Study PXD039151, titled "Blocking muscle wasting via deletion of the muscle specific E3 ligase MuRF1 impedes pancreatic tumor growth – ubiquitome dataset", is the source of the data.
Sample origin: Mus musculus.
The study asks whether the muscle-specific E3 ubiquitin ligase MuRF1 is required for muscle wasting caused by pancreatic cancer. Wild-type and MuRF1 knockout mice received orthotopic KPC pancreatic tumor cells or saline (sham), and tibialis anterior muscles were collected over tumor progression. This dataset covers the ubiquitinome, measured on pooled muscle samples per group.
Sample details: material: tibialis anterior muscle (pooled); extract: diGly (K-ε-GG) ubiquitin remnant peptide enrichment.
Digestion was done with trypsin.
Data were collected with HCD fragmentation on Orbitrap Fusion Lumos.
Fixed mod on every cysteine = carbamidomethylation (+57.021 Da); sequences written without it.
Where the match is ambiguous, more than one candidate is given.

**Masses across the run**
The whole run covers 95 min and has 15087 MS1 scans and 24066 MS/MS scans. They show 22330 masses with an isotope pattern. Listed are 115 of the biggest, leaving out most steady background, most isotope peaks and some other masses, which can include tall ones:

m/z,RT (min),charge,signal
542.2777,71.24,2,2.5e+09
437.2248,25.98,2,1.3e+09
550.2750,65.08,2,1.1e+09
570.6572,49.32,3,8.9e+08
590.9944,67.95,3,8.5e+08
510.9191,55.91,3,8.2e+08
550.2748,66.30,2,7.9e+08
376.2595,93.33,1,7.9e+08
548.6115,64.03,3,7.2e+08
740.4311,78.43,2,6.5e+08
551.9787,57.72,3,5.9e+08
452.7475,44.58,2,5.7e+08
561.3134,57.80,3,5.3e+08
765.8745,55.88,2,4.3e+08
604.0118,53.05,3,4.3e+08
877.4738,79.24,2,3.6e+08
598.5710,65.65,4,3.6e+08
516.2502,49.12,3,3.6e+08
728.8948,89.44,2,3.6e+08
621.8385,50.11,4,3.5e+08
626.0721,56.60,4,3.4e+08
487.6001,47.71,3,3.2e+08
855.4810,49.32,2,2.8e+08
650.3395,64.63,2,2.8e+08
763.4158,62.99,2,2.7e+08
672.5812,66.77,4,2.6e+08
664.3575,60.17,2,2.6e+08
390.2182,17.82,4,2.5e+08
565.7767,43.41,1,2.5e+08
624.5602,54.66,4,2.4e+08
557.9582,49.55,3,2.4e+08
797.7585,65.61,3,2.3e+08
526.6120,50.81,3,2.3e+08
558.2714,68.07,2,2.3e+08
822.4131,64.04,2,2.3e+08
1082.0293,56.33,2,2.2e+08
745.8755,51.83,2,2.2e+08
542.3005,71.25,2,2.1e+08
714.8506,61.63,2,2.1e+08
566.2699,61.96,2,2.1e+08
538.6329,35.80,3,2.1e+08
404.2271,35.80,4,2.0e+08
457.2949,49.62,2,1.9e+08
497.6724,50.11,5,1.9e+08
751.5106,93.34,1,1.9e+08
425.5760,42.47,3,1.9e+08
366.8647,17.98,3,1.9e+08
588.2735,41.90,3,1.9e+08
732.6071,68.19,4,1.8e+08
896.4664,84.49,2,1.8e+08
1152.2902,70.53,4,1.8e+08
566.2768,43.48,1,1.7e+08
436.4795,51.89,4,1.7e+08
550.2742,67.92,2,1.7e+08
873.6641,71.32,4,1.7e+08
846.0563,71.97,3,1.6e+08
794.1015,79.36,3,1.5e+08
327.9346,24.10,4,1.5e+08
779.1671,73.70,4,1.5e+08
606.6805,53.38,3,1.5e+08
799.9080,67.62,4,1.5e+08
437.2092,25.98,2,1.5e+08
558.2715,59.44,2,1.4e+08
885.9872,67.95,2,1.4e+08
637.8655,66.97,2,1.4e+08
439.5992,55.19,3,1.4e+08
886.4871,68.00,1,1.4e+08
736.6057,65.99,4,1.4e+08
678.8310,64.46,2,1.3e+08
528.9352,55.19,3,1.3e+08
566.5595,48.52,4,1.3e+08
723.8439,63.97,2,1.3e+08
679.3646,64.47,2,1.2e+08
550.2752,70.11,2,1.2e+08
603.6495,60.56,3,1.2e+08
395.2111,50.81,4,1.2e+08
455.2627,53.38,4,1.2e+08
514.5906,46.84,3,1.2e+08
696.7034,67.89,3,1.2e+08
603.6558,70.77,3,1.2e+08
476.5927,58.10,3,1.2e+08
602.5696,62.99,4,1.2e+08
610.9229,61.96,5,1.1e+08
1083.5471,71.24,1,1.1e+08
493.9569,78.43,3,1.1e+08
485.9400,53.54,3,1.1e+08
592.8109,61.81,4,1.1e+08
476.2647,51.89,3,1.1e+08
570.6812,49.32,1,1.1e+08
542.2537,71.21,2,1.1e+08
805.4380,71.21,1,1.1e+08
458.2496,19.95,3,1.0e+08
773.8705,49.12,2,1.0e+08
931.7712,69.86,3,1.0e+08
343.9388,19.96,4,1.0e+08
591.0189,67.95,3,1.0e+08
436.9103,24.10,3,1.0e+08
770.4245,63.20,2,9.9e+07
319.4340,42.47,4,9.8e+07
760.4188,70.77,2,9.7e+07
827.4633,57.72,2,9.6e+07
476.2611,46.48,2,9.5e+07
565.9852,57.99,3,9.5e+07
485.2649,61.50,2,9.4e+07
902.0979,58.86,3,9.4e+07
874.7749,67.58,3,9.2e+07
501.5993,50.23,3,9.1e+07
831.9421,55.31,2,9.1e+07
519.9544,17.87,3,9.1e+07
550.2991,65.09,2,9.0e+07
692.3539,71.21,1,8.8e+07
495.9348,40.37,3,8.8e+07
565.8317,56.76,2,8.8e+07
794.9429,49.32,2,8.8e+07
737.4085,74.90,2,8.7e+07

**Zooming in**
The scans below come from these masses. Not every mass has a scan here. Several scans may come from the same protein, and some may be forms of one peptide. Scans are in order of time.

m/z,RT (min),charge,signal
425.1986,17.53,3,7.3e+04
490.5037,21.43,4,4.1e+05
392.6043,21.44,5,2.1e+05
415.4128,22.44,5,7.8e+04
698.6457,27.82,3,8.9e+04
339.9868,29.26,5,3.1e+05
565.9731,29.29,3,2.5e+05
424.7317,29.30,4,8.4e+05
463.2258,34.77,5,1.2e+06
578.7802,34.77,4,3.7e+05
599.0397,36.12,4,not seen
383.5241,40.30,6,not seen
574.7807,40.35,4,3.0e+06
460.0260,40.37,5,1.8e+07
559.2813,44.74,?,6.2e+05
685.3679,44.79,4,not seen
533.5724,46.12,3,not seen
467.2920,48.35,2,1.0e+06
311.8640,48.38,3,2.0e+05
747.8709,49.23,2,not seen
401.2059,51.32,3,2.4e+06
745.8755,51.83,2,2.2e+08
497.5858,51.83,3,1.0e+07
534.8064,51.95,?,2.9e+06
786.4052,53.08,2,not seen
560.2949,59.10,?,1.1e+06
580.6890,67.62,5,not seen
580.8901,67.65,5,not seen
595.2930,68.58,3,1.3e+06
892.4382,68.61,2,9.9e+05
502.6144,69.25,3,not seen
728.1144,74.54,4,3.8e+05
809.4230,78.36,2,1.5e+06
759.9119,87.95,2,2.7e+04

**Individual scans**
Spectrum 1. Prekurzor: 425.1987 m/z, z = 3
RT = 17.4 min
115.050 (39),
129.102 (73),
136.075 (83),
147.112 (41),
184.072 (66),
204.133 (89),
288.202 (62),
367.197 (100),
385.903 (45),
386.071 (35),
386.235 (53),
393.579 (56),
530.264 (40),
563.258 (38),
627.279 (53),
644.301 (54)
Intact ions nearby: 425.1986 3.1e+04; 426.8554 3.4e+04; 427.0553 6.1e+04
Call: GK[+114.0429]DSQNYYGK
Confidence: 99%
Could also be: none
Peak identities: y1-H2O (129.10), immonium Y (136.08), y1 (147.11), y2 (204.13), y3 (367.20), y4 (530.26), y5-NH3 (627.28), y5 (644.30)

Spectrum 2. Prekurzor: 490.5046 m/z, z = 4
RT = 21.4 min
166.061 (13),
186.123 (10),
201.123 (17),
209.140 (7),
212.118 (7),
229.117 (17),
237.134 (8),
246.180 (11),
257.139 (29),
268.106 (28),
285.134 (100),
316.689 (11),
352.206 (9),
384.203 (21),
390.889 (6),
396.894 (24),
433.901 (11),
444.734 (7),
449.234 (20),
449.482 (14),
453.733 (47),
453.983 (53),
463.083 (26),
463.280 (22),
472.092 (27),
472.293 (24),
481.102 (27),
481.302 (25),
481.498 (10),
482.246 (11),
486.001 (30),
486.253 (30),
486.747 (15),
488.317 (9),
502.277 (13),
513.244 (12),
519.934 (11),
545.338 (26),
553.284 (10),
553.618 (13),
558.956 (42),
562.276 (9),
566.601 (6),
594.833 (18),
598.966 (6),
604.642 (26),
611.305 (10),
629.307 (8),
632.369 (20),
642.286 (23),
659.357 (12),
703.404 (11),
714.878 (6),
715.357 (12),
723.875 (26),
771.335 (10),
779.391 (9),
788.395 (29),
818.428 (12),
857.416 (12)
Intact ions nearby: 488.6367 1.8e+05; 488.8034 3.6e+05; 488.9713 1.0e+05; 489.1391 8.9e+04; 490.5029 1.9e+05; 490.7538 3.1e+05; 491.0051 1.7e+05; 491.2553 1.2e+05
Call: FHVEEEGKGKDASGNKVK
Confidence: 99%
Could also be: none
Peak identities: internal-GK (186.12), internal-VE-CO (201.12), internal-HV-CO (209.14), internal-VE (229.12), internal-HV (237.13), y2 (246.18), a2 (257.14), b2 (285.13), y6 2+ (316.69), y7 2+ (352.21), b3 (384.20), y12 3+ (396.89), y17 4+ (453.73), y17 4+ isotope (453.98), p-H2O 4+ (486.00), p-NH3 4+ (486.25), y4 (488.32), y10 2+ (502.28), b4 (513.24), y5 (545.34), y16 3+ (558.96), b10-H2O 2+ (562.28), y12 2+ (594.83), y17 3+ (604.64), y6 (632.37), b5 (642.29), y13 2+ (659.36), y7 (703.40), y14-H2O 2+ (714.88), y14-NH3 2+ (715.36), y14 2+ (723.88), b6 (771.34), y15-H2O 2+ (779.39), y15 2+ (788.40), y8 (818.43), b16 2+ (857.42)

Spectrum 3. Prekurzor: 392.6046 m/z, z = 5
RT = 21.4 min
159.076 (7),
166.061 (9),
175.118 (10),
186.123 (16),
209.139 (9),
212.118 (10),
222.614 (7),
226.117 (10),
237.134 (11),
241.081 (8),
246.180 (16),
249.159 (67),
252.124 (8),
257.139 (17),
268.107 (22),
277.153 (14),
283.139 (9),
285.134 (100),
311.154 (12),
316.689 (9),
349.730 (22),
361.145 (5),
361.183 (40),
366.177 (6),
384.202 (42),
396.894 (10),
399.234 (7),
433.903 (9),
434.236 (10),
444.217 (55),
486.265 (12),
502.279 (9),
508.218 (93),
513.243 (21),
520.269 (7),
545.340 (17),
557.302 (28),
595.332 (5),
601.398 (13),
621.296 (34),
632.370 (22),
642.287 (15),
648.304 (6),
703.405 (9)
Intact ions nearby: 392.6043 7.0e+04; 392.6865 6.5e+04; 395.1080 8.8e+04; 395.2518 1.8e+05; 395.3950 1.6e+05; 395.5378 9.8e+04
Same neutral mass as scan 2, in a different charge state and at about the same time. The peaks in common include that scan's b5, y2, y5, y6, y6 2+, y7, y10 2+ and y12 3+.
Call: FHVEEEGKGKDASGNKVK
Confidence: 99%
Could also be: none
Peak identities: y2 (246.18), a2 (257.14), b2 (285.13), y6 2+ (316.69), internal-HVE (366.18), b3 (384.20), y12 3+ (396.89), internal-GNKV (399.23), y10 2+ (502.28), b4 (513.24), y5 (545.34), y6 (632.37), b5 (642.29), y7 (703.41)

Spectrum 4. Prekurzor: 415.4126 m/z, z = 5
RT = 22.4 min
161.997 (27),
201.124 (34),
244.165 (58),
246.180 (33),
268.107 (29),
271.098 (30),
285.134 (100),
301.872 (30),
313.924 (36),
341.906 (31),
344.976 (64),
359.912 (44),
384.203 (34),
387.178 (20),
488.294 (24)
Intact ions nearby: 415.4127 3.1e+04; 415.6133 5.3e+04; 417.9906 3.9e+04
Call: FHVEEEGK[+114.0429]GKDASGNKVK
Confidence: 25%
Could also be: FHVEEEGKGK[+114.0429]DASGNKVK (20%); FHVEEEGKGKDASGNK[+114.0429]VK (15%); something else (40%)
Same sequence; the site is what is uncertain.
Peak identities (best match): y2 (246.18), b2 (285.13), b3 (384.20)

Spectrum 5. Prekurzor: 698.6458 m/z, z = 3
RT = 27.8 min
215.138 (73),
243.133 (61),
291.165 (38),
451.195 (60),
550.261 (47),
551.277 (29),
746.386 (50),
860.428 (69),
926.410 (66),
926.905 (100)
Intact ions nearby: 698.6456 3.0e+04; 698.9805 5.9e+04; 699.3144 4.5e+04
Call: LEGGKDSCQGDSGGPVVCSGK
Confidence: 90%
Could also be: none
Peak identities: a2 (215.14), b2 (243.13), y3 (291.17), y4 (451.20), y5 (550.26), y7 (746.39), y9 (860.43), y19 2+ (926.41), y19 2+ isotope (926.91)

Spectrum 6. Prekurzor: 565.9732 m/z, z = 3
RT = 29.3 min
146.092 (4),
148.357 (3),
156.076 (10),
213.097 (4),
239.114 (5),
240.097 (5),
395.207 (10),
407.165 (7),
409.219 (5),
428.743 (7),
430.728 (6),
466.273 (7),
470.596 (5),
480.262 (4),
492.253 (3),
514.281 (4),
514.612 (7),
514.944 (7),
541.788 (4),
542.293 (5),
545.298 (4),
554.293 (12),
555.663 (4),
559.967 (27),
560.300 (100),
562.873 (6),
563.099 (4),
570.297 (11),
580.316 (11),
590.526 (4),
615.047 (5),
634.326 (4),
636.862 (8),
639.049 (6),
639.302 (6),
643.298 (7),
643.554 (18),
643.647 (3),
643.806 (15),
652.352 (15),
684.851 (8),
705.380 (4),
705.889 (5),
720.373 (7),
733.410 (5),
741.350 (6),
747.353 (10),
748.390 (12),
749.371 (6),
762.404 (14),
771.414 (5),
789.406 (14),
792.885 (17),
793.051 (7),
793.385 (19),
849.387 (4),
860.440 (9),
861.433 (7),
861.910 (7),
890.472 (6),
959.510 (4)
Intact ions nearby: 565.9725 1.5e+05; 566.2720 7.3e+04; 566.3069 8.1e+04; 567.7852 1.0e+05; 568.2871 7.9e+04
Call: QGTHITVVAHSRPVGH
Confidence: 99%
Could also be: none
Peak identities: y1 (156.08), y2 (213.10), internal-TH (239.11), y7 2+ (395.21), b4-NH3 (407.17), y4 (409.22), y8 2+ (430.73), y13 3+ (470.60), y9 2+ (480.26), p-H2O 3+ (559.97), p-NH3 3+ (560.30), y11 2+ (580.32), y6-H2O (634.33), y12 2+ (636.86), y6 (652.35), y13 2+ (705.38), b7-NH3 (720.37), b14-H2O 2+ (733.41), b15-NH3 2+ (762.40), y7 (789.41), y8 (860.44), b9-NH3 (890.47), y9 (959.51)

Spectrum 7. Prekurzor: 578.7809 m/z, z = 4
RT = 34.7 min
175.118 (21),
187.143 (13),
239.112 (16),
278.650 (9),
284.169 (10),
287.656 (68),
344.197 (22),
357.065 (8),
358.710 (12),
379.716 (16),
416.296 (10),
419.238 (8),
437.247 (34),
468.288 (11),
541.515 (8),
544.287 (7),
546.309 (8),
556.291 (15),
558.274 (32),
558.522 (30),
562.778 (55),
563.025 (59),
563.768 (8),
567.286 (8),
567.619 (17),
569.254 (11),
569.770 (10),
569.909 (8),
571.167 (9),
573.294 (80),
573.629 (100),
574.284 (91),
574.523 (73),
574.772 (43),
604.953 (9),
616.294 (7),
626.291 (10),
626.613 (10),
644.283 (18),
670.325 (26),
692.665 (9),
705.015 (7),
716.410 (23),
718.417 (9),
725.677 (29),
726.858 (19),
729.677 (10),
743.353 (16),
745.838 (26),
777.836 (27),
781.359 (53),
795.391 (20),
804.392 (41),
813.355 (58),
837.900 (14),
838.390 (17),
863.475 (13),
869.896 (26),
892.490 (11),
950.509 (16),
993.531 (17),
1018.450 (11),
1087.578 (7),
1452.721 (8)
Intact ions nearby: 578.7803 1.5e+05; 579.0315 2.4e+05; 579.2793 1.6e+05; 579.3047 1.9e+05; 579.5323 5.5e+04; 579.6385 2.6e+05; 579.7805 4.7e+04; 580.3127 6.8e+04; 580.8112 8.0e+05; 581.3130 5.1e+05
Call: HTVVHLACM[+15.9949]CHSFHYIKR
Confidence: 99%
Could also be: none
Peak identities: y1 (175.12), b2 (239.11), b5-H2O 2+ (278.65), b5 2+ (287.66), b6 2+ (344.20), y5 2+ (358.71), b7 2+ (379.72), y3 (416.30), b4-H2O (419.24), b4 (437.25), y8 2+ (544.29), b5-H2O (556.29), p-CH4SO 4+ (562.78), p-CH4SO 4+ isotope (563.03), p-NH3 4+ (574.52), p-NH3 4+ isotope (574.77), y5 (716.41), y17 3+ (725.68), y11-CH4SO 2+ (745.84), y11 2+ (777.84), y12-CH4SO 2+ (781.36), y12 2+ (813.36), y13-CH4SO 2+ (837.90), y6 (863.48), y13 2+ (869.90), y7 (950.51), y8 (1087.58)

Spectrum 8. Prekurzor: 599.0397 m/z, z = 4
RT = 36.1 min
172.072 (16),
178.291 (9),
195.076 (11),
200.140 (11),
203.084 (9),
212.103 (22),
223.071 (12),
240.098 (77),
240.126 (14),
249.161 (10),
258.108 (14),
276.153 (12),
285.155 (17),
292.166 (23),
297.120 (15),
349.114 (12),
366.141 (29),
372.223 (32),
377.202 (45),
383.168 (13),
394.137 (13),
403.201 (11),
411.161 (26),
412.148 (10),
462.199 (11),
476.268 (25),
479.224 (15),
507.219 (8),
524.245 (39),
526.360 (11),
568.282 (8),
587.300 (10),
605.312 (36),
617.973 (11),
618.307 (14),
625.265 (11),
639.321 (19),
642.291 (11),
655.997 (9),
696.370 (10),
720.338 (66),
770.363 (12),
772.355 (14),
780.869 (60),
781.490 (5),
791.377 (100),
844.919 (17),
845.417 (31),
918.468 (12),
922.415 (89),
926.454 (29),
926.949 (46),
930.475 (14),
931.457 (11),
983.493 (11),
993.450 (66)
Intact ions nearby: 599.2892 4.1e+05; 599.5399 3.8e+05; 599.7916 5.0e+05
Call: EQGNIYKPNNK[+114.0429]AMADEVTEK
Confidence: 85%
Could also be: EQGNIYK[+114.0429]PNNKAMADEVTEK (15%)
Same sequence; the site is what is uncertain.
Peak identities (best match): internal-GN (172.07), internal-AM (203.08), internal-PN (212.10), b2-H2O (240.10), b2 (258.11), y2 (276.15), internal-GNI (285.16), internal-YK (292.17), b3-H2O (297.12), y3 (377.20), b4-H2O (411.16), b4-NH3 (412.15), y4 (476.27), b5-H2O (524.25), internal-PNNK[+114.0429] (568.28), y5-H2O (587.30), y5 (605.31), y15 3+ (617.97), y10 2+ (618.31), internal-PNNK[+114.0429]A (639.32), y6 (720.34), internal-PNNK[+114.0429]AM (770.36), y13-NH3 2+ (772.36), y13 2+ (780.87), y7 (791.38), y14 2+ (844.92), y14 2+ isotope (845.42), y8 (922.42), y15 2+ (926.45), y15 2+ isotope (926.95), b8 (930.48), y9 (993.45)

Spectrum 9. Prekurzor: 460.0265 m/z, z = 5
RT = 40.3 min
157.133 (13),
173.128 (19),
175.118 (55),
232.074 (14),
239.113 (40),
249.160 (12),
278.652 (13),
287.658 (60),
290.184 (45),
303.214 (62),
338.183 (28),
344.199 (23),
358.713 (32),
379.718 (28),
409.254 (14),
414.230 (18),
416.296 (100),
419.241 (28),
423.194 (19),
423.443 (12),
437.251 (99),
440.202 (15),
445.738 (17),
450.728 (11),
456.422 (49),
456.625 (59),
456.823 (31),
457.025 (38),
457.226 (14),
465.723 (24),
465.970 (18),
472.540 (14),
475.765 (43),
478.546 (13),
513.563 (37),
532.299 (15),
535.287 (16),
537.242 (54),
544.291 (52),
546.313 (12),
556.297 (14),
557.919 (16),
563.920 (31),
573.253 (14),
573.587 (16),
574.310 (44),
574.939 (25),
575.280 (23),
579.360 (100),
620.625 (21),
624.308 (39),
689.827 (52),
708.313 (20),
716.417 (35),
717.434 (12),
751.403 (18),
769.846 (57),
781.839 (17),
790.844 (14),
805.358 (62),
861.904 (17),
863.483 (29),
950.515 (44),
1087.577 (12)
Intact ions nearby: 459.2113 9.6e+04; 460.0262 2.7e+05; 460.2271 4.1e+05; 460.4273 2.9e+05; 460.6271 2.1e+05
Against scan 7, this peptide measures about 16.00 Da lighter. The peaks in common include scan 7's y1, y3, y5, y5 2+, y6, y7, y8 and y8 2+. Moved by the same mass, divided by the ion's charge: scan 7's y11 2+ to 769.85, y12 2+ to 805.36, y13 2+ to 861.90.
Call: HTVVHLACMCHSFHYIKR
Confidence: 99%
Could also be: none
Peak identities: y1 (175.12), internal-AC (232.07), b2 (239.11), b5-H2O 2+ (278.65), b5 2+ (287.66), y4 2+ (290.18), y2 (303.21), b3 (338.18), b6 2+ (344.20), y5 2+ (358.71), b7 2+ (379.72), a4 (409.25), y3 (416.30), b4-H2O (419.24), b4 (437.25), b8-H2O 2+ (450.73), p-H2O 5+ (456.42), p-NH3 5+ (456.63), p-NH3 5+ isotope (456.82), p-NH3 5+ 2nd isotope (457.03), p-NH3 5+ 3rd isotope (457.23), y7 2+ (475.77), b12 3+ (478.55), y11 3+ (513.56), y8-H2O 2+ (535.29), y12 3+ (537.24), y8 2+ (544.29), a5 (546.31), b5-H2O (556.30), b14 3+ (573.25), b14 3+ isotope (573.59), b5 (574.31), y13 3+ (574.94), y4 (579.36), y14 3+ (620.63), y9 2+ (624.31), y10 2+ (689.83), b12-H2O 2+ (708.31), y5 (716.42), y11 2+ (769.85), b13-H2O 2+ (781.84), b13 2+ (790.84), y12 2+ (805.36), y13 2+ (861.90), y6 (863.48), y7 (950.52), y8 (1087.58)

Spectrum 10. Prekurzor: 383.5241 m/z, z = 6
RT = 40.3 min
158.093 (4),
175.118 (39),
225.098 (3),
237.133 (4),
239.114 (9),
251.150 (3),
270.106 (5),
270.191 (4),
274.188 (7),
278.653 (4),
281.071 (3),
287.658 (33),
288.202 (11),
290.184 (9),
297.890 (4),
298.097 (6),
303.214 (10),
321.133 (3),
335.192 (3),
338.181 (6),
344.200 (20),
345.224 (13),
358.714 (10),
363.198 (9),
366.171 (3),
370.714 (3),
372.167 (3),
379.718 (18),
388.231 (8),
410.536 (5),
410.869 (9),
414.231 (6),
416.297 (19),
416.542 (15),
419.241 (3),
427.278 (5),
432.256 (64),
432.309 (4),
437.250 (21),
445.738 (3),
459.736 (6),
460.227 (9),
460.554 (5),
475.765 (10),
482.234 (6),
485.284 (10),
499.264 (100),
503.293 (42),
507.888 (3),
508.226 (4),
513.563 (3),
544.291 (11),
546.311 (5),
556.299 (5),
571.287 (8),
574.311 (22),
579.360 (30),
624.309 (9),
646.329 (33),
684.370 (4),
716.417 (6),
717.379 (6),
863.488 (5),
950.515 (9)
The same neutral mass as scan 9, in a different charge state and at about the same time. Recurring here: that scan's y5, y5 2+, y6, y7, y7 2+, y8 2+, y9 2+ and y11 3+.
Call: HTVVHLACMCHSFHYIKR
Confidence: 99%
Could also be: none
Peak identities: y1-NH3 (158.09), y1 (175.12), internal-HS (225.10), internal-VH (237.13), b2 (239.11), internal-HL (251.15), b5-H2O 2+ (278.65), b5 2+ (287.66), y4 2+ (290.18), internal-CH (298.10), y2 (303.21), b6-H2O 2+ (335.19), b3 (338.18), b6 2+ (344.20), y5 2+ (358.71), y8 3+ (363.20), b7-H2O 2+ (370.71), internal-HSF (372.17), b7 2+ (379.72), y3 (416.30), y9 3+ (416.54), b4-H2O (419.24), b4 (437.25), b8 2+ (459.74), y10 3+ (460.23), y7 2+ (475.77), y11 3+ (513.56), y8 2+ (544.29), a5 (546.31), b5-H2O (556.30), b5 (574.31), y4 (579.36), y9 2+ (624.31), y5 (716.42), y6 (863.49), y7 (950.52)

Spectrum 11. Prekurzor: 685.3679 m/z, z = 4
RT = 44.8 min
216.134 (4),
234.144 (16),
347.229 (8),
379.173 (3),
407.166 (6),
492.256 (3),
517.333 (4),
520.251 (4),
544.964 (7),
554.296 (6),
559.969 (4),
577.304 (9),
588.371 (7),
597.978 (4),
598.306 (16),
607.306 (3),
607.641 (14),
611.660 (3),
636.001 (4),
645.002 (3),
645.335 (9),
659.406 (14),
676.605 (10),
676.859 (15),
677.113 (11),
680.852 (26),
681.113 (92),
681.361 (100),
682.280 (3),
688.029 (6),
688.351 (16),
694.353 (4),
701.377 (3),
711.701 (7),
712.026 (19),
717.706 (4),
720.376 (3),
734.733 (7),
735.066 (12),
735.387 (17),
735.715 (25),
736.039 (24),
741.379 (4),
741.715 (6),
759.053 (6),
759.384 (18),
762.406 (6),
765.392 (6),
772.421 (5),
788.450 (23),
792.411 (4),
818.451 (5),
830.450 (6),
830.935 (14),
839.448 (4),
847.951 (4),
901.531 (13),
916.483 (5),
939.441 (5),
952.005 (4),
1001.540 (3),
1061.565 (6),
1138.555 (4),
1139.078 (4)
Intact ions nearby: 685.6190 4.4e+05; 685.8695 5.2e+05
Relative to scan 6, this peptide measures about 1042.54 Da heavier. Moved by the same mass, divided by the ion's charge: that scan's y7 2+ to 916.48 (y17 2+ here), y8 2+ to 952.01 (y18 2+ here), y9 2+ to 1001.54 (y19 2+ here).
Call: QGTHITVVAHSRPVGHCLEAAAVLSK
Confidence: 99%
Could also be: none
Peak identities: y2-H2O (216.13), y2 (234.14), y3 (347.23), b4-NH3 (407.17), y5 (517.33), b5-NH3 (520.25), b16 3+ (559.97), y6 (588.37), y7 (659.41), p-NH3 4+ (681.11), p-NH3 4+ isotope (681.36), b20 3+ (717.71), b7-NH3 (720.38), y21 3+ (734.73), y21 3+ isotope (735.07), b21 3+ (741.38), b21 3+ isotope (741.72), b15-NH3 2+ (762.41), y22 3+ (772.42), y8 (788.45), b8-H2O (818.45), b16-H2O 2+ (830.45), b16-NH3 2+ (830.94), b16 2+ (839.45), y16 2+ (847.95), y9 (901.53), y17 2+ (916.48), y18 2+ (952.01), y19 2+ (1001.54), y10 (1061.57), b22-NH3 2+ (1138.56)

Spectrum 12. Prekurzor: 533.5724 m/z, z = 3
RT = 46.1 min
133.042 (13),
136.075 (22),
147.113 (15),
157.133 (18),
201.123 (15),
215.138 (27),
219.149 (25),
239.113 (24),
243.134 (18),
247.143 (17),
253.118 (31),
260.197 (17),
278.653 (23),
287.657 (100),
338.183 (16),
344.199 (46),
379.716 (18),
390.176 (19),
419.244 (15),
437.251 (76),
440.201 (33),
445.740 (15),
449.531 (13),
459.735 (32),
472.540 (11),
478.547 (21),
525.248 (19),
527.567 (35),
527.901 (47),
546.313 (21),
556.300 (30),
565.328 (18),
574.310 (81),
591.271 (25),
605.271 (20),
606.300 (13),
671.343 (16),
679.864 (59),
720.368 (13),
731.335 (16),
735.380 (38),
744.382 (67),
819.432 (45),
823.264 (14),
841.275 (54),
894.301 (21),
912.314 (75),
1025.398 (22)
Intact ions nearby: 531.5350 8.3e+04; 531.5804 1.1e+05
Compared with scan 9, this peptide measures about 697.40 Da lighter. The peaks in common include scan 9's b2, b3, b4, b5, b5 2+, b6 2+ and b7 2+. Moved by the same mass: that scan's y7 to 253.12 (y2 here), y8 to 390.18 (y3 here).
Call: HTVVHLACMCHSF
Confidence: 99%
Could also be: none
Peak identities: immonium C(cam) (133.04), internal-TV (201.12), b2 (239.11), y2 (253.12), b5-H2O 2+ (278.65), b5 2+ (287.66), b3 (338.18), b6 2+ (344.20), b7 2+ (379.72), y3 (390.18), b4-H2O (419.24), b4 (437.25), b8 2+ (459.74), b9 2+ (525.25), p-H2O 3+ (527.57), p-NH3 3+ (527.90), a5 (546.31), b5-H2O (556.30), b5 (574.31), b10 2+ (605.27), y12 2+ (731.34), y6-H2O (823.26), y6 (841.28), y7-H2O (894.30), y7 (912.31), y8 (1025.40)

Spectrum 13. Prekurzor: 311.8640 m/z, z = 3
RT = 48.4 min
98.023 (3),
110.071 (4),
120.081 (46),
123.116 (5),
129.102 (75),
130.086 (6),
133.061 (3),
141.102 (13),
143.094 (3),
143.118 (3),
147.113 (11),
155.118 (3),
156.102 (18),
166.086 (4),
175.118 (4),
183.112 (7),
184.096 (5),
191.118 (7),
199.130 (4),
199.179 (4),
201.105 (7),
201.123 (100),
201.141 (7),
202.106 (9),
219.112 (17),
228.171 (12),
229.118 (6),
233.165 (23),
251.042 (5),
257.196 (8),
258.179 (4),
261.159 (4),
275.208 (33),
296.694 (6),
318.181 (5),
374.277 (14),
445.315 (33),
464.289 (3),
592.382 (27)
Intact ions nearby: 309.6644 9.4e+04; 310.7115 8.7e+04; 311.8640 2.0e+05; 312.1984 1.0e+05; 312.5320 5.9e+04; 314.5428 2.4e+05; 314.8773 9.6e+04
Call: DIIFAVKK
Confidence: 99%
Could also be: none
Peak identities: immonium F (120.08), y1-H2O (129.10), y1-NH3 (130.09), y1 (147.11), internal-FA-CO (191.12), a2 (201.12), internal-FA (219.11), internal-VK (228.17), b2 (229.12), internal-IF-CO (233.17), y2-H2O (257.20), y2-NH3 (258.18), internal-IF (261.16), y2 (275.21), y5 2+ (296.69), internal-FAV (318.18), y3 (374.28), y4 (445.32), y5 (592.38)

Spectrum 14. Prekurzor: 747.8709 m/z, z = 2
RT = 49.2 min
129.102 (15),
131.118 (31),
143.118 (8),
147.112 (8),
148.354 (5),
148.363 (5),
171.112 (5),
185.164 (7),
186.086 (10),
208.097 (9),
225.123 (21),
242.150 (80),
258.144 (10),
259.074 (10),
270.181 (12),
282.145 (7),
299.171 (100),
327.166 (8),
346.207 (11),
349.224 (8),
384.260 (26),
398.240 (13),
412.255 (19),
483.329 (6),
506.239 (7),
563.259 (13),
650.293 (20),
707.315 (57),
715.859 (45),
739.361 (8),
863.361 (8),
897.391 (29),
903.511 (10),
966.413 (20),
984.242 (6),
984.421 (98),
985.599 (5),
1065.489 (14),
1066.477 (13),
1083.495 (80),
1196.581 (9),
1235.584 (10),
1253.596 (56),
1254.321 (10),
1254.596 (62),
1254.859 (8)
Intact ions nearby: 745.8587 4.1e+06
Call: LQGIVSW[+3.9949]GSGCAQK
Confidence: 90%
Could also be: none
Peak identities: y1-H2O (129.10), internal-GI-CO (143.12), y1 (147.11), internal-GI (171.11), internal-QG (186.09), b2-NH3 (225.12), b2 (242.15), y2-NH3 (258.14), internal-GIV (270.18), b3-NH3 (282.15), b3 (299.17), y3 (346.21), a4 (384.26), internal-QGIV (398.24), b4 (412.26), y4 (506.24), y5 (563.26), y6 (650.29), y7 (707.32), p-NH3 2+ (739.36), y8 (897.39), y9-H2O (966.41), y9 (984.42), y10 (1083.50), y11 (1196.58), y12-H2O (1235.58), y12 (1253.60), y12 isotope (1254.60)

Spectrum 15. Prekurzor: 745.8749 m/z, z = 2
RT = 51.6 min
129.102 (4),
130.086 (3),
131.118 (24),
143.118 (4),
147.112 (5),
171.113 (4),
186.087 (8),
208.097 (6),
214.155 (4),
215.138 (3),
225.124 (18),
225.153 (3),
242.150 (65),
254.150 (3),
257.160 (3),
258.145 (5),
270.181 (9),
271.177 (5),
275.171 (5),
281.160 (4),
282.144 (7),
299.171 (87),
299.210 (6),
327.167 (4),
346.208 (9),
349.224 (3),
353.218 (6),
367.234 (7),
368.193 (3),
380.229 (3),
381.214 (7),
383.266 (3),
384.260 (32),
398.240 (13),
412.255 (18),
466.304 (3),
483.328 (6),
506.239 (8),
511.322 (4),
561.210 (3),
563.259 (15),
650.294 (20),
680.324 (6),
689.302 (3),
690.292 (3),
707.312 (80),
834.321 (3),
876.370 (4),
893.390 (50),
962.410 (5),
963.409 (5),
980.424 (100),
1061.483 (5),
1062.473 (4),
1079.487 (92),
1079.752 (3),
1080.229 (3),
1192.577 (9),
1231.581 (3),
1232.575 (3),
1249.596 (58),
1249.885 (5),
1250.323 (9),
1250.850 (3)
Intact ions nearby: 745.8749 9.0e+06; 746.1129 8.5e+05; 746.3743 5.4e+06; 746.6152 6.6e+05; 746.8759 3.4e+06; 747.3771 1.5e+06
Compared with scan 14, this peptide measures about 3.99 Da lighter. Recurring here: that scan's b3, b4, y1, y3, y4, y5, y6 and y7. Moved by the same mass: scan 14's y8 to 893.39, y9 to 980.42, y10 to 1079.49, y11 to 1192.58, y12 to 1249.60.
Call: LQGIVSWGSGCAQK
Confidence: 99%
Could also be: none
Peak identities: y1-H2O (129.10), y1-NH3 (130.09), internal-GI-CO (143.12), y1 (147.11), internal-GI (171.11), internal-QG (186.09), a2 (214.16), b2-NH3 (225.12), b2 (242.15), y2-H2O (257.16), y2-NH3 (258.15), internal-GIV (270.18), a3 (271.18), y2 (275.17), b3-H2O (281.16), b3-NH3 (282.14), b3 (299.17), y3 (346.21), a4 (384.26), internal-QGIV (398.24), b4 (412.26), a5 (483.33), y4 (506.24), b5 (511.32), y5 (563.26), y6 (650.29), y13-H2O 2+ (680.32), y7-H2O (689.30), y7-NH3 (690.29), y7 (707.31), y8-NH3 (876.37), y8 (893.39), y9-H2O (962.41), y9-H2O isotope (963.41), y9 (980.42), y10-H2O (1061.48), y10-NH3 (1062.47), y10 (1079.49), y11 (1192.58), y12-H2O (1231.58), y12-NH3 (1232.58), y12 (1249.60)

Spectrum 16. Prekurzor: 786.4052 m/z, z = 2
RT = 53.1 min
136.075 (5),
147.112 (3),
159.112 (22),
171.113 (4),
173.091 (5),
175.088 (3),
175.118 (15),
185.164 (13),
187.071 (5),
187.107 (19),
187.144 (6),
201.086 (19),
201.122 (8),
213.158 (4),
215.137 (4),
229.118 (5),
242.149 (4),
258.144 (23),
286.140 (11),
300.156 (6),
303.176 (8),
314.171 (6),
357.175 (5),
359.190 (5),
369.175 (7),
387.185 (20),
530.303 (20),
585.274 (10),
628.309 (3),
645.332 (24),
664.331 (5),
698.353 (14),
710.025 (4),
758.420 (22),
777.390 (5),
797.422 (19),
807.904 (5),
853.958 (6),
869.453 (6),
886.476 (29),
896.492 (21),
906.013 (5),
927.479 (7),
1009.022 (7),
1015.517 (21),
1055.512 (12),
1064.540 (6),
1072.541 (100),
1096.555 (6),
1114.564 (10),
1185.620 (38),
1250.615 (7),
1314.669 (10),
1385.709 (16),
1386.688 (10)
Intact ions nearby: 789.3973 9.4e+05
Call: no peptide assigned

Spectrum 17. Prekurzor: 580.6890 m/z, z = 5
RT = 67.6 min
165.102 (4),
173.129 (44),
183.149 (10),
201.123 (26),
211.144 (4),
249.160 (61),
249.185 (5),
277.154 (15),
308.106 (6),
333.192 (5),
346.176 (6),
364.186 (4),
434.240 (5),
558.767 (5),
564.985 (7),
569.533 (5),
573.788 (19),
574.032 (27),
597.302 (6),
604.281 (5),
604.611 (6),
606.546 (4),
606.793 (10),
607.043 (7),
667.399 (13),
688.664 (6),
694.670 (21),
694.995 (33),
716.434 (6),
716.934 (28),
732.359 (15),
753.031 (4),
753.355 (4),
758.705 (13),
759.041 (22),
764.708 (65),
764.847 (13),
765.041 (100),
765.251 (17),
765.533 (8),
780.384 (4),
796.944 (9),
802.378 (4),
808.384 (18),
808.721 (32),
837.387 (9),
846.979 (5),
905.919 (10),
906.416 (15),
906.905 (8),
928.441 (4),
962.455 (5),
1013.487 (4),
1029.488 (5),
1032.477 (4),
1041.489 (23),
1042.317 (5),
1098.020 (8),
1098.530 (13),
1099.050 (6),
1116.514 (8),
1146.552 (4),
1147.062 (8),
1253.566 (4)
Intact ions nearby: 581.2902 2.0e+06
Call: YLSIMPLGTIHCIFHSTGHHYTWK
Confidence: 99%
Could also be: none
Peak identities: a2 (249.16), b2 (277.15), y2 (333.19), b3-H2O (346.18), b3 (364.19), y3 (434.24), y9 2+ (558.77), y4 (597.30), y14 3+ (604.28), y14 3+ isotope (604.61), y17 3+ (694.67), y18 3+ (732.36), y19 3+ (764.71), y19 3+ isotope (765.04), y20 3+ (808.38), y20 3+ isotope (808.72), y13 2+ (837.39), y14 2+ (905.92), y14 2+ isotope (906.42), y7 (928.44), y15 2+ (962.46), y8 (1029.49), y17-H2O 2+ (1032.48), y17 2+ (1041.49), y18 2+ (1098.02), y18 2+ isotope (1098.53), y9 (1116.51), y19 2+ (1146.55), y19 2+ isotope (1147.06), y10 (1253.57)

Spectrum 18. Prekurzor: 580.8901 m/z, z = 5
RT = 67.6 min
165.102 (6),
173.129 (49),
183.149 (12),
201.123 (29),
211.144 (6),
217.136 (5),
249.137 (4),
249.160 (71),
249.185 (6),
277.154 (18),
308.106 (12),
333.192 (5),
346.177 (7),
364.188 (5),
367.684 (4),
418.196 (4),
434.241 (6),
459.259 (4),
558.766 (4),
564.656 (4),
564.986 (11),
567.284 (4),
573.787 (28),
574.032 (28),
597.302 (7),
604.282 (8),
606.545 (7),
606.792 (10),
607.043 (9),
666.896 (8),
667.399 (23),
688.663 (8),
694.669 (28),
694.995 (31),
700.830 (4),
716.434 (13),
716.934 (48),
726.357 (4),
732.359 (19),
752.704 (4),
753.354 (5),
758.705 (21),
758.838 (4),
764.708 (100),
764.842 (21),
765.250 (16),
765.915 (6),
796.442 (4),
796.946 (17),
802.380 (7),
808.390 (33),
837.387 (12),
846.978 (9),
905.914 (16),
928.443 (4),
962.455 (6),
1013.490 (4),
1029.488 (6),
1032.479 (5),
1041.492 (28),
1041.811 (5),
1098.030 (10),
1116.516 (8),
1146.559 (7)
Call: YLSIMPLGTIHCIFHSTGHHYTWK via the M+1 peak
Confidence: 99%
Could also be: none
Peak identities: internal-LS-CO (173.13), internal-PL-CO (183.15), internal-LS (201.12), internal-PL (211.14), a2 (249.16), b2 (277.15), y2 (333.19), b3-H2O (346.18), b3 (364.19), y5 2+ (367.68), y3 (434.24), b4-H2O (459.26), y9 2+ (558.77), y4 (597.30), y14 3+ (604.28), y17 3+ (694.67), y11 2+ (700.83), y18 3+ (732.36), y19 3+ (764.71), y20 3+ (808.39), y13 2+ (837.39), y14 2+ (905.91), y7 (928.44), y15 2+ (962.46), y8 (1029.49), y17-H2O 2+ (1032.48), y17 2+ (1041.49), y18 2+ (1098.03), y9 (1116.52), y19 2+ (1146.56)

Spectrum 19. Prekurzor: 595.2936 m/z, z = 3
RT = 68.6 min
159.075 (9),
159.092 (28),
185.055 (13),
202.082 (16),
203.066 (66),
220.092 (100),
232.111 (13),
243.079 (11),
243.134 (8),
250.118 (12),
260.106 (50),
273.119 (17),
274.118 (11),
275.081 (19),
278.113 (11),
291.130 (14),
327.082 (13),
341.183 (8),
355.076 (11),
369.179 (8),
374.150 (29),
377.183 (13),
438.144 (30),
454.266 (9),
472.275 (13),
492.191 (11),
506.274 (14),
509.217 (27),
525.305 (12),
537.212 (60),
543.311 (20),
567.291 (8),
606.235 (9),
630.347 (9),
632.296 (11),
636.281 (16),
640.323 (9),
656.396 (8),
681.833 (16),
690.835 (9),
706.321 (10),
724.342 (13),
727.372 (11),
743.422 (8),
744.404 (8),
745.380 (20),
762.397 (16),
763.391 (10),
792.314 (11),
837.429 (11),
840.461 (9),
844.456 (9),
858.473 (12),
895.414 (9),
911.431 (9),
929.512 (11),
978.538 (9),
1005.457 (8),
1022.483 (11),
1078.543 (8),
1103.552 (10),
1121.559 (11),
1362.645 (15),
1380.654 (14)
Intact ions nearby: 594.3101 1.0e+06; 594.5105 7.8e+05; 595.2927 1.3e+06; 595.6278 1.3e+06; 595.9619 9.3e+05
Call: VCNYVSWIKQ[+0.9840]TIASN
Confidence: 95%
Could also be: none
Peak identities: internal-AS (159.08), immonium W (159.09), y2-H2O (202.08), y2-NH3 (203.07), y2 (220.09), a2 (232.11), internal-NY-CO (250.12), b2 (260.11), y3-H2O (273.12), internal-SW (274.12), internal-CN (275.08), internal-NY (278.11), y3 (291.13), b3 (374.15), internal-NYV (377.18), internal-CNY (438.14), internal-IKQ[+0.9840]T (472.28), a4 (509.22), b4 (537.21), b5 (636.28), b11-H2O 2+ (681.83), b11 2+ (690.84), y7-NH3 (745.38), y7 (762.40), b8-NH3 (1005.46), b8 (1022.48), b11-H2O (1362.65), b11 (1380.65)

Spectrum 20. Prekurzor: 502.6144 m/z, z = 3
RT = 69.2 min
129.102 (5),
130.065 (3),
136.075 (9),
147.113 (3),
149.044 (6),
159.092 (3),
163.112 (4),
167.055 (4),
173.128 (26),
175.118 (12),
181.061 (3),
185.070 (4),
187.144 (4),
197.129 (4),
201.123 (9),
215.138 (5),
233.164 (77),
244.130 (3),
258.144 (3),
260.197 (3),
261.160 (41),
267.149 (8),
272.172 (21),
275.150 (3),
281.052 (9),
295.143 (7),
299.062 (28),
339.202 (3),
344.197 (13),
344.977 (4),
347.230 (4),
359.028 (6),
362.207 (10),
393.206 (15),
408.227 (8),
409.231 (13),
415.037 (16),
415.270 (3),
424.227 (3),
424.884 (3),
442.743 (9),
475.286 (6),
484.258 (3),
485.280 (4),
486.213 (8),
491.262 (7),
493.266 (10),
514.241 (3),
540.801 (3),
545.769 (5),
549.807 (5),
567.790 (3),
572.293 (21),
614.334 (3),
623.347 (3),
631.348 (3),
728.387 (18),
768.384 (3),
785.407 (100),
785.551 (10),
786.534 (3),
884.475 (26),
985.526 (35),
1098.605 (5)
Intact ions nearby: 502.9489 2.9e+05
Call: LFFLTVGGVYHPR
Confidence: 99%
Could also be: none
Peak identities: immonium Y (136.08), internal-TV-CO (173.13), y1 (175.12), internal-LT-CO (187.14), internal-LT-H2O (197.13), internal-TV (201.12), internal-LT (215.14), a2 (233.16), internal-TVG (258.14), b2 (261.16), internal-FF-CO (267.15), y2 (272.17), internal-FF (295.14), internal-FLT-H2O (344.20), internal-FLT (362.21), y7 2+ (393.21), b3 (408.23), y3 (409.23), y8 2+ (442.74), y9-H2O 2+ (484.26), y9 2+ (493.27), y10-H2O 2+ (540.80), y10 2+ (549.81), y4 (572.29), y11-H2O 2+ (614.33), y11 2+ (623.35), y6 (728.39), y7-NH3 (768.38), y7 (785.41), y8 (884.48), y9 (985.53), y10 (1098.61)

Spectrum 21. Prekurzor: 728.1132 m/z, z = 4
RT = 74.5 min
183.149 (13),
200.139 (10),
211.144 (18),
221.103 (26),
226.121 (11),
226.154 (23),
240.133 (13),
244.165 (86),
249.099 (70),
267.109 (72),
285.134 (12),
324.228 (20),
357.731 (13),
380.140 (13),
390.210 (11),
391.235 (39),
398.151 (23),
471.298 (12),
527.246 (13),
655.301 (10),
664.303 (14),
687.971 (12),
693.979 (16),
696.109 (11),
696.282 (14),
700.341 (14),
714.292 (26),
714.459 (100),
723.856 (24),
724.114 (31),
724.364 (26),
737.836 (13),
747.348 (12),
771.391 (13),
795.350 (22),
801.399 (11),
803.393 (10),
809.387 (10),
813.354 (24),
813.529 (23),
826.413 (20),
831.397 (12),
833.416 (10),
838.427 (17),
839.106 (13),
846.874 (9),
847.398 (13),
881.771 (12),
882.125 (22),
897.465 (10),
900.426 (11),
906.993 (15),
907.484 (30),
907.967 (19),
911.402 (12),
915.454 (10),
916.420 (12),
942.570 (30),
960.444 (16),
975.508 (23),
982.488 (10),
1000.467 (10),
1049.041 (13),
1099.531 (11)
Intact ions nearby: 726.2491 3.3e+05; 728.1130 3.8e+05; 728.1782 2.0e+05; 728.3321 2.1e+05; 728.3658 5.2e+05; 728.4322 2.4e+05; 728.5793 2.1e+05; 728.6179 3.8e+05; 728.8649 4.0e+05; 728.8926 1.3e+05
Call: EHMTTNVFHFTFMSEKEVPLIFPK
Confidence: 90%
Could also be: none
Peak identities: internal-PL-CO (183.15), internal-PL (211.14), y2-H2O (226.15), y2 (244.17), b2-H2O (249.10), b2 (267.11), internal-FH (285.13), internal-PLI (324.23), y6 2+ (357.73), b3-H2O (380.14), y3 (391.24), b3 (398.15), internal-PLIF (471.30), b11-H2O 2+ (664.30), b6-H2O (696.28), b6 (714.29), y6 (714.46), p-NH3 4+ (723.86), b12-H2O 2+ (737.84), b7-H2O (795.35), b7 (813.35), y7 (813.53), b14-H2O 2+ (846.87), y22 3+ (881.77), y15 2+ (906.99), b15-H2O 2+ (911.40), y8 (942.57), y16 2+ (975.51), y17 2+ (1049.04)

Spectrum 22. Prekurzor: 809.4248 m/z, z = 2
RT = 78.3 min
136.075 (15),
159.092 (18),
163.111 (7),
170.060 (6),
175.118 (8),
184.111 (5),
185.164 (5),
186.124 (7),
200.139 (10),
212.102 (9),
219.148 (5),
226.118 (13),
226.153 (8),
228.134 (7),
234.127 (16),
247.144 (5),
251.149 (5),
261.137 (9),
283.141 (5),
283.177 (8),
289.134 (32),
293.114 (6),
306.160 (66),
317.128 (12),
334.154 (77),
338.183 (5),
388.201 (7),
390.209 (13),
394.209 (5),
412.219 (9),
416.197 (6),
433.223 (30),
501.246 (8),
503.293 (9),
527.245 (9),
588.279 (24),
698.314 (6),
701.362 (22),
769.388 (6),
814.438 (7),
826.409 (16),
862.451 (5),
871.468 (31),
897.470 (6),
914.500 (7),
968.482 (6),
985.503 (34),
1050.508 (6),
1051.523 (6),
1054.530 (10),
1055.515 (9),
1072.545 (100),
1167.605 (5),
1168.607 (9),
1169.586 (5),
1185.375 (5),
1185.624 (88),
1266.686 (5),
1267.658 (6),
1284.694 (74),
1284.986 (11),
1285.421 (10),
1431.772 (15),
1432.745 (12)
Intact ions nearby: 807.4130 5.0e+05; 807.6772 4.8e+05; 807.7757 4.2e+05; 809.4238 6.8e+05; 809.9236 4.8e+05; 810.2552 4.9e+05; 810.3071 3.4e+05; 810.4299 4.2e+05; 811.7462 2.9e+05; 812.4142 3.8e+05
Call: WFVLSNGLLSYYR
Confidence: 99%
Could also be: none
Peak identities: immonium Y (136.08), immonium W (159.09), y1 (175.12), internal-FV-CO (219.15), internal-FV (247.14), a2 (306.16), b2 (334.15), y2 (338.18), b3 (433.22), y3 (501.25), y4 (588.28), y5 (701.36), y6 (814.44), y7 (871.47), y8-NH3 (968.48), y8 (985.50), y9-H2O (1054.53), y9-NH3 (1055.52), y9 (1072.55), y10-H2O (1167.61), y10-NH3 (1168.61), y10 (1185.62), y11-H2O (1266.69), y11-NH3 (1267.66), y11 (1284.69), y12 (1431.77)

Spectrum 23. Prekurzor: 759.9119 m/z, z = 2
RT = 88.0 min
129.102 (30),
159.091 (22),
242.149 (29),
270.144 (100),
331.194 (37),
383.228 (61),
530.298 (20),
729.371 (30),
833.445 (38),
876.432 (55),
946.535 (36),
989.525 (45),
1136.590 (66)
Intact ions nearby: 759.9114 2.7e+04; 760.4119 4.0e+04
Call: [+27.9949]-AGLLFIFNFHPSK
Confidence: 85%
Could also be: something else (15%)
Peak identities: y1-H2O (129.10), a3 (242.15), b3 (270.14), y3 (331.19), b4 (383.23), b5 (530.30), y6 (729.37), y7 (876.43), y8 (989.53), y9 (1136.59)

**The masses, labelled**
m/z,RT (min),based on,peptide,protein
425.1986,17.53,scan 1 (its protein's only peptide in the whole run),GK[+114.0429]DSQNYYGK,Slc44a2 (rests on one peptide)
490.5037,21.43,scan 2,FHVEEEGKGKDASGNKVK,Pgk1
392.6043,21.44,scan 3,FHVEEEGKGKDASGNKVK,Pgk1
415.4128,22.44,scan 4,FHVEEEGK[+114.0429]GKDASGNKVK (only a guess),"Pgk1, if the peptide is right"
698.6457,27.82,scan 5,LEGGKDSCQGDSGGPVVCSGK,"PRSS1 of Bos taurus, a contaminant"
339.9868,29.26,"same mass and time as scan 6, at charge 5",QGTHITVVAHSRPVGH,Pdhb
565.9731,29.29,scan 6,QGTHITVVAHSRPVGH,Pdhb
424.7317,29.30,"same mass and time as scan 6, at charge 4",QGTHITVVAHSRPVGH,Pdhb
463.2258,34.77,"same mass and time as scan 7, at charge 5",HTVVHLACM[+15.9949]CHSFHYIKR,Tecr
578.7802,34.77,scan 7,HTVVHLACM[+15.9949]CHSFHYIKR,Tecr
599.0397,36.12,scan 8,EQGNIYKPNNK[+114.0429]AMADEVTEK (site uncertain),Cav1
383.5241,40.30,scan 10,HTVVHLACMCHSFHYIKR,Tecr
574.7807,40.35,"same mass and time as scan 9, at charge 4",HTVVHLACMCHSFHYIKR,Tecr
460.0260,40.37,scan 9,HTVVHLACMCHSFHYIKR,Tecr
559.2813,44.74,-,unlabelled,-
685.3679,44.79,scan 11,QGTHITVVAHSRPVGHCLEAAAVLSK,Pdhb
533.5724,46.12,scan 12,HTVVHLACMCHSF,Tecr
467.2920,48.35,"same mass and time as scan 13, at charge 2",DIIFAVKK,Pdhb
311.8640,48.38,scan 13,DIIFAVKK,Pdhb
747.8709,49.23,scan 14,LQGIVSW[+3.9949]GSGCAQK,"PRSS1 of Bos taurus, a contaminant"
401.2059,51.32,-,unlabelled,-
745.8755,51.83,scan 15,LQGIVSWGSGCAQK,"PRSS1 of Bos taurus, a contaminant"
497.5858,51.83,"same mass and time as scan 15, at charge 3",LQGIVSWGSGCAQK,"PRSS1 of Bos taurus, a contaminant"
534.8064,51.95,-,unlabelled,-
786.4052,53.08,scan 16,unlabelled,-
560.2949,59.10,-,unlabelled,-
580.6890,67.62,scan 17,YLSIMPLGTIHCIFHSTGHHYTWK,Osbp
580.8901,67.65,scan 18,YLSIMPLGTIHCIFHSTGHHYTWK via the M+1 peak,Osbp
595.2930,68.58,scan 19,VCNYVSWIKQ[+0.9840]TIASN,"PRSS1 of Bos taurus, a contaminant"
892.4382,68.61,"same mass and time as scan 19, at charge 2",VCNYVSWIKQ[+0.9840]TIASN,"PRSS1 of Bos taurus, a contaminant"
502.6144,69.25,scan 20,LFFLTVGGVYHPR,Mgst3
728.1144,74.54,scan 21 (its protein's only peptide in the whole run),EHMTTNVFHFTFMSEKEVPLIFPK,Acot9 (or a close relative) (rests on one peptide)
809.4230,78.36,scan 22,WFVLSNGLLSYYR,Osbp
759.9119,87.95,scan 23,[+27.9949]-AGLLFIFNFHPSK,Gbe1

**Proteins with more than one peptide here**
- Scans 5, 14, 15 and 19: 3 peptides of Serine protease 1 (PRSS1, P00760, Bos taurus), a common contaminant. These scans cover residues 189-223 and 232-246 of its 246 residues.
- Scans 6, 11 and 13: 3 peptides of Pyruvate dehydrogenase E1 component subunit beta, mitochondrial (Pdhb, Q9D051). These scans cover residues 233-258 and 348-355 of its 359 residues.
- Scans 7, 9, 10 and 12: 2 peptides of Very-long-chain enoyl-CoA reductase (Tecr, Q9CY27). These scans cover residues 124-141 of its 308 residues.
- Scans 17, 18 and 22: 2 peptides of Oxysterol-binding protein 1 (Osbp, Q3B7Z2). These scans cover residues 107-119 and 551-574 of its 805 residues.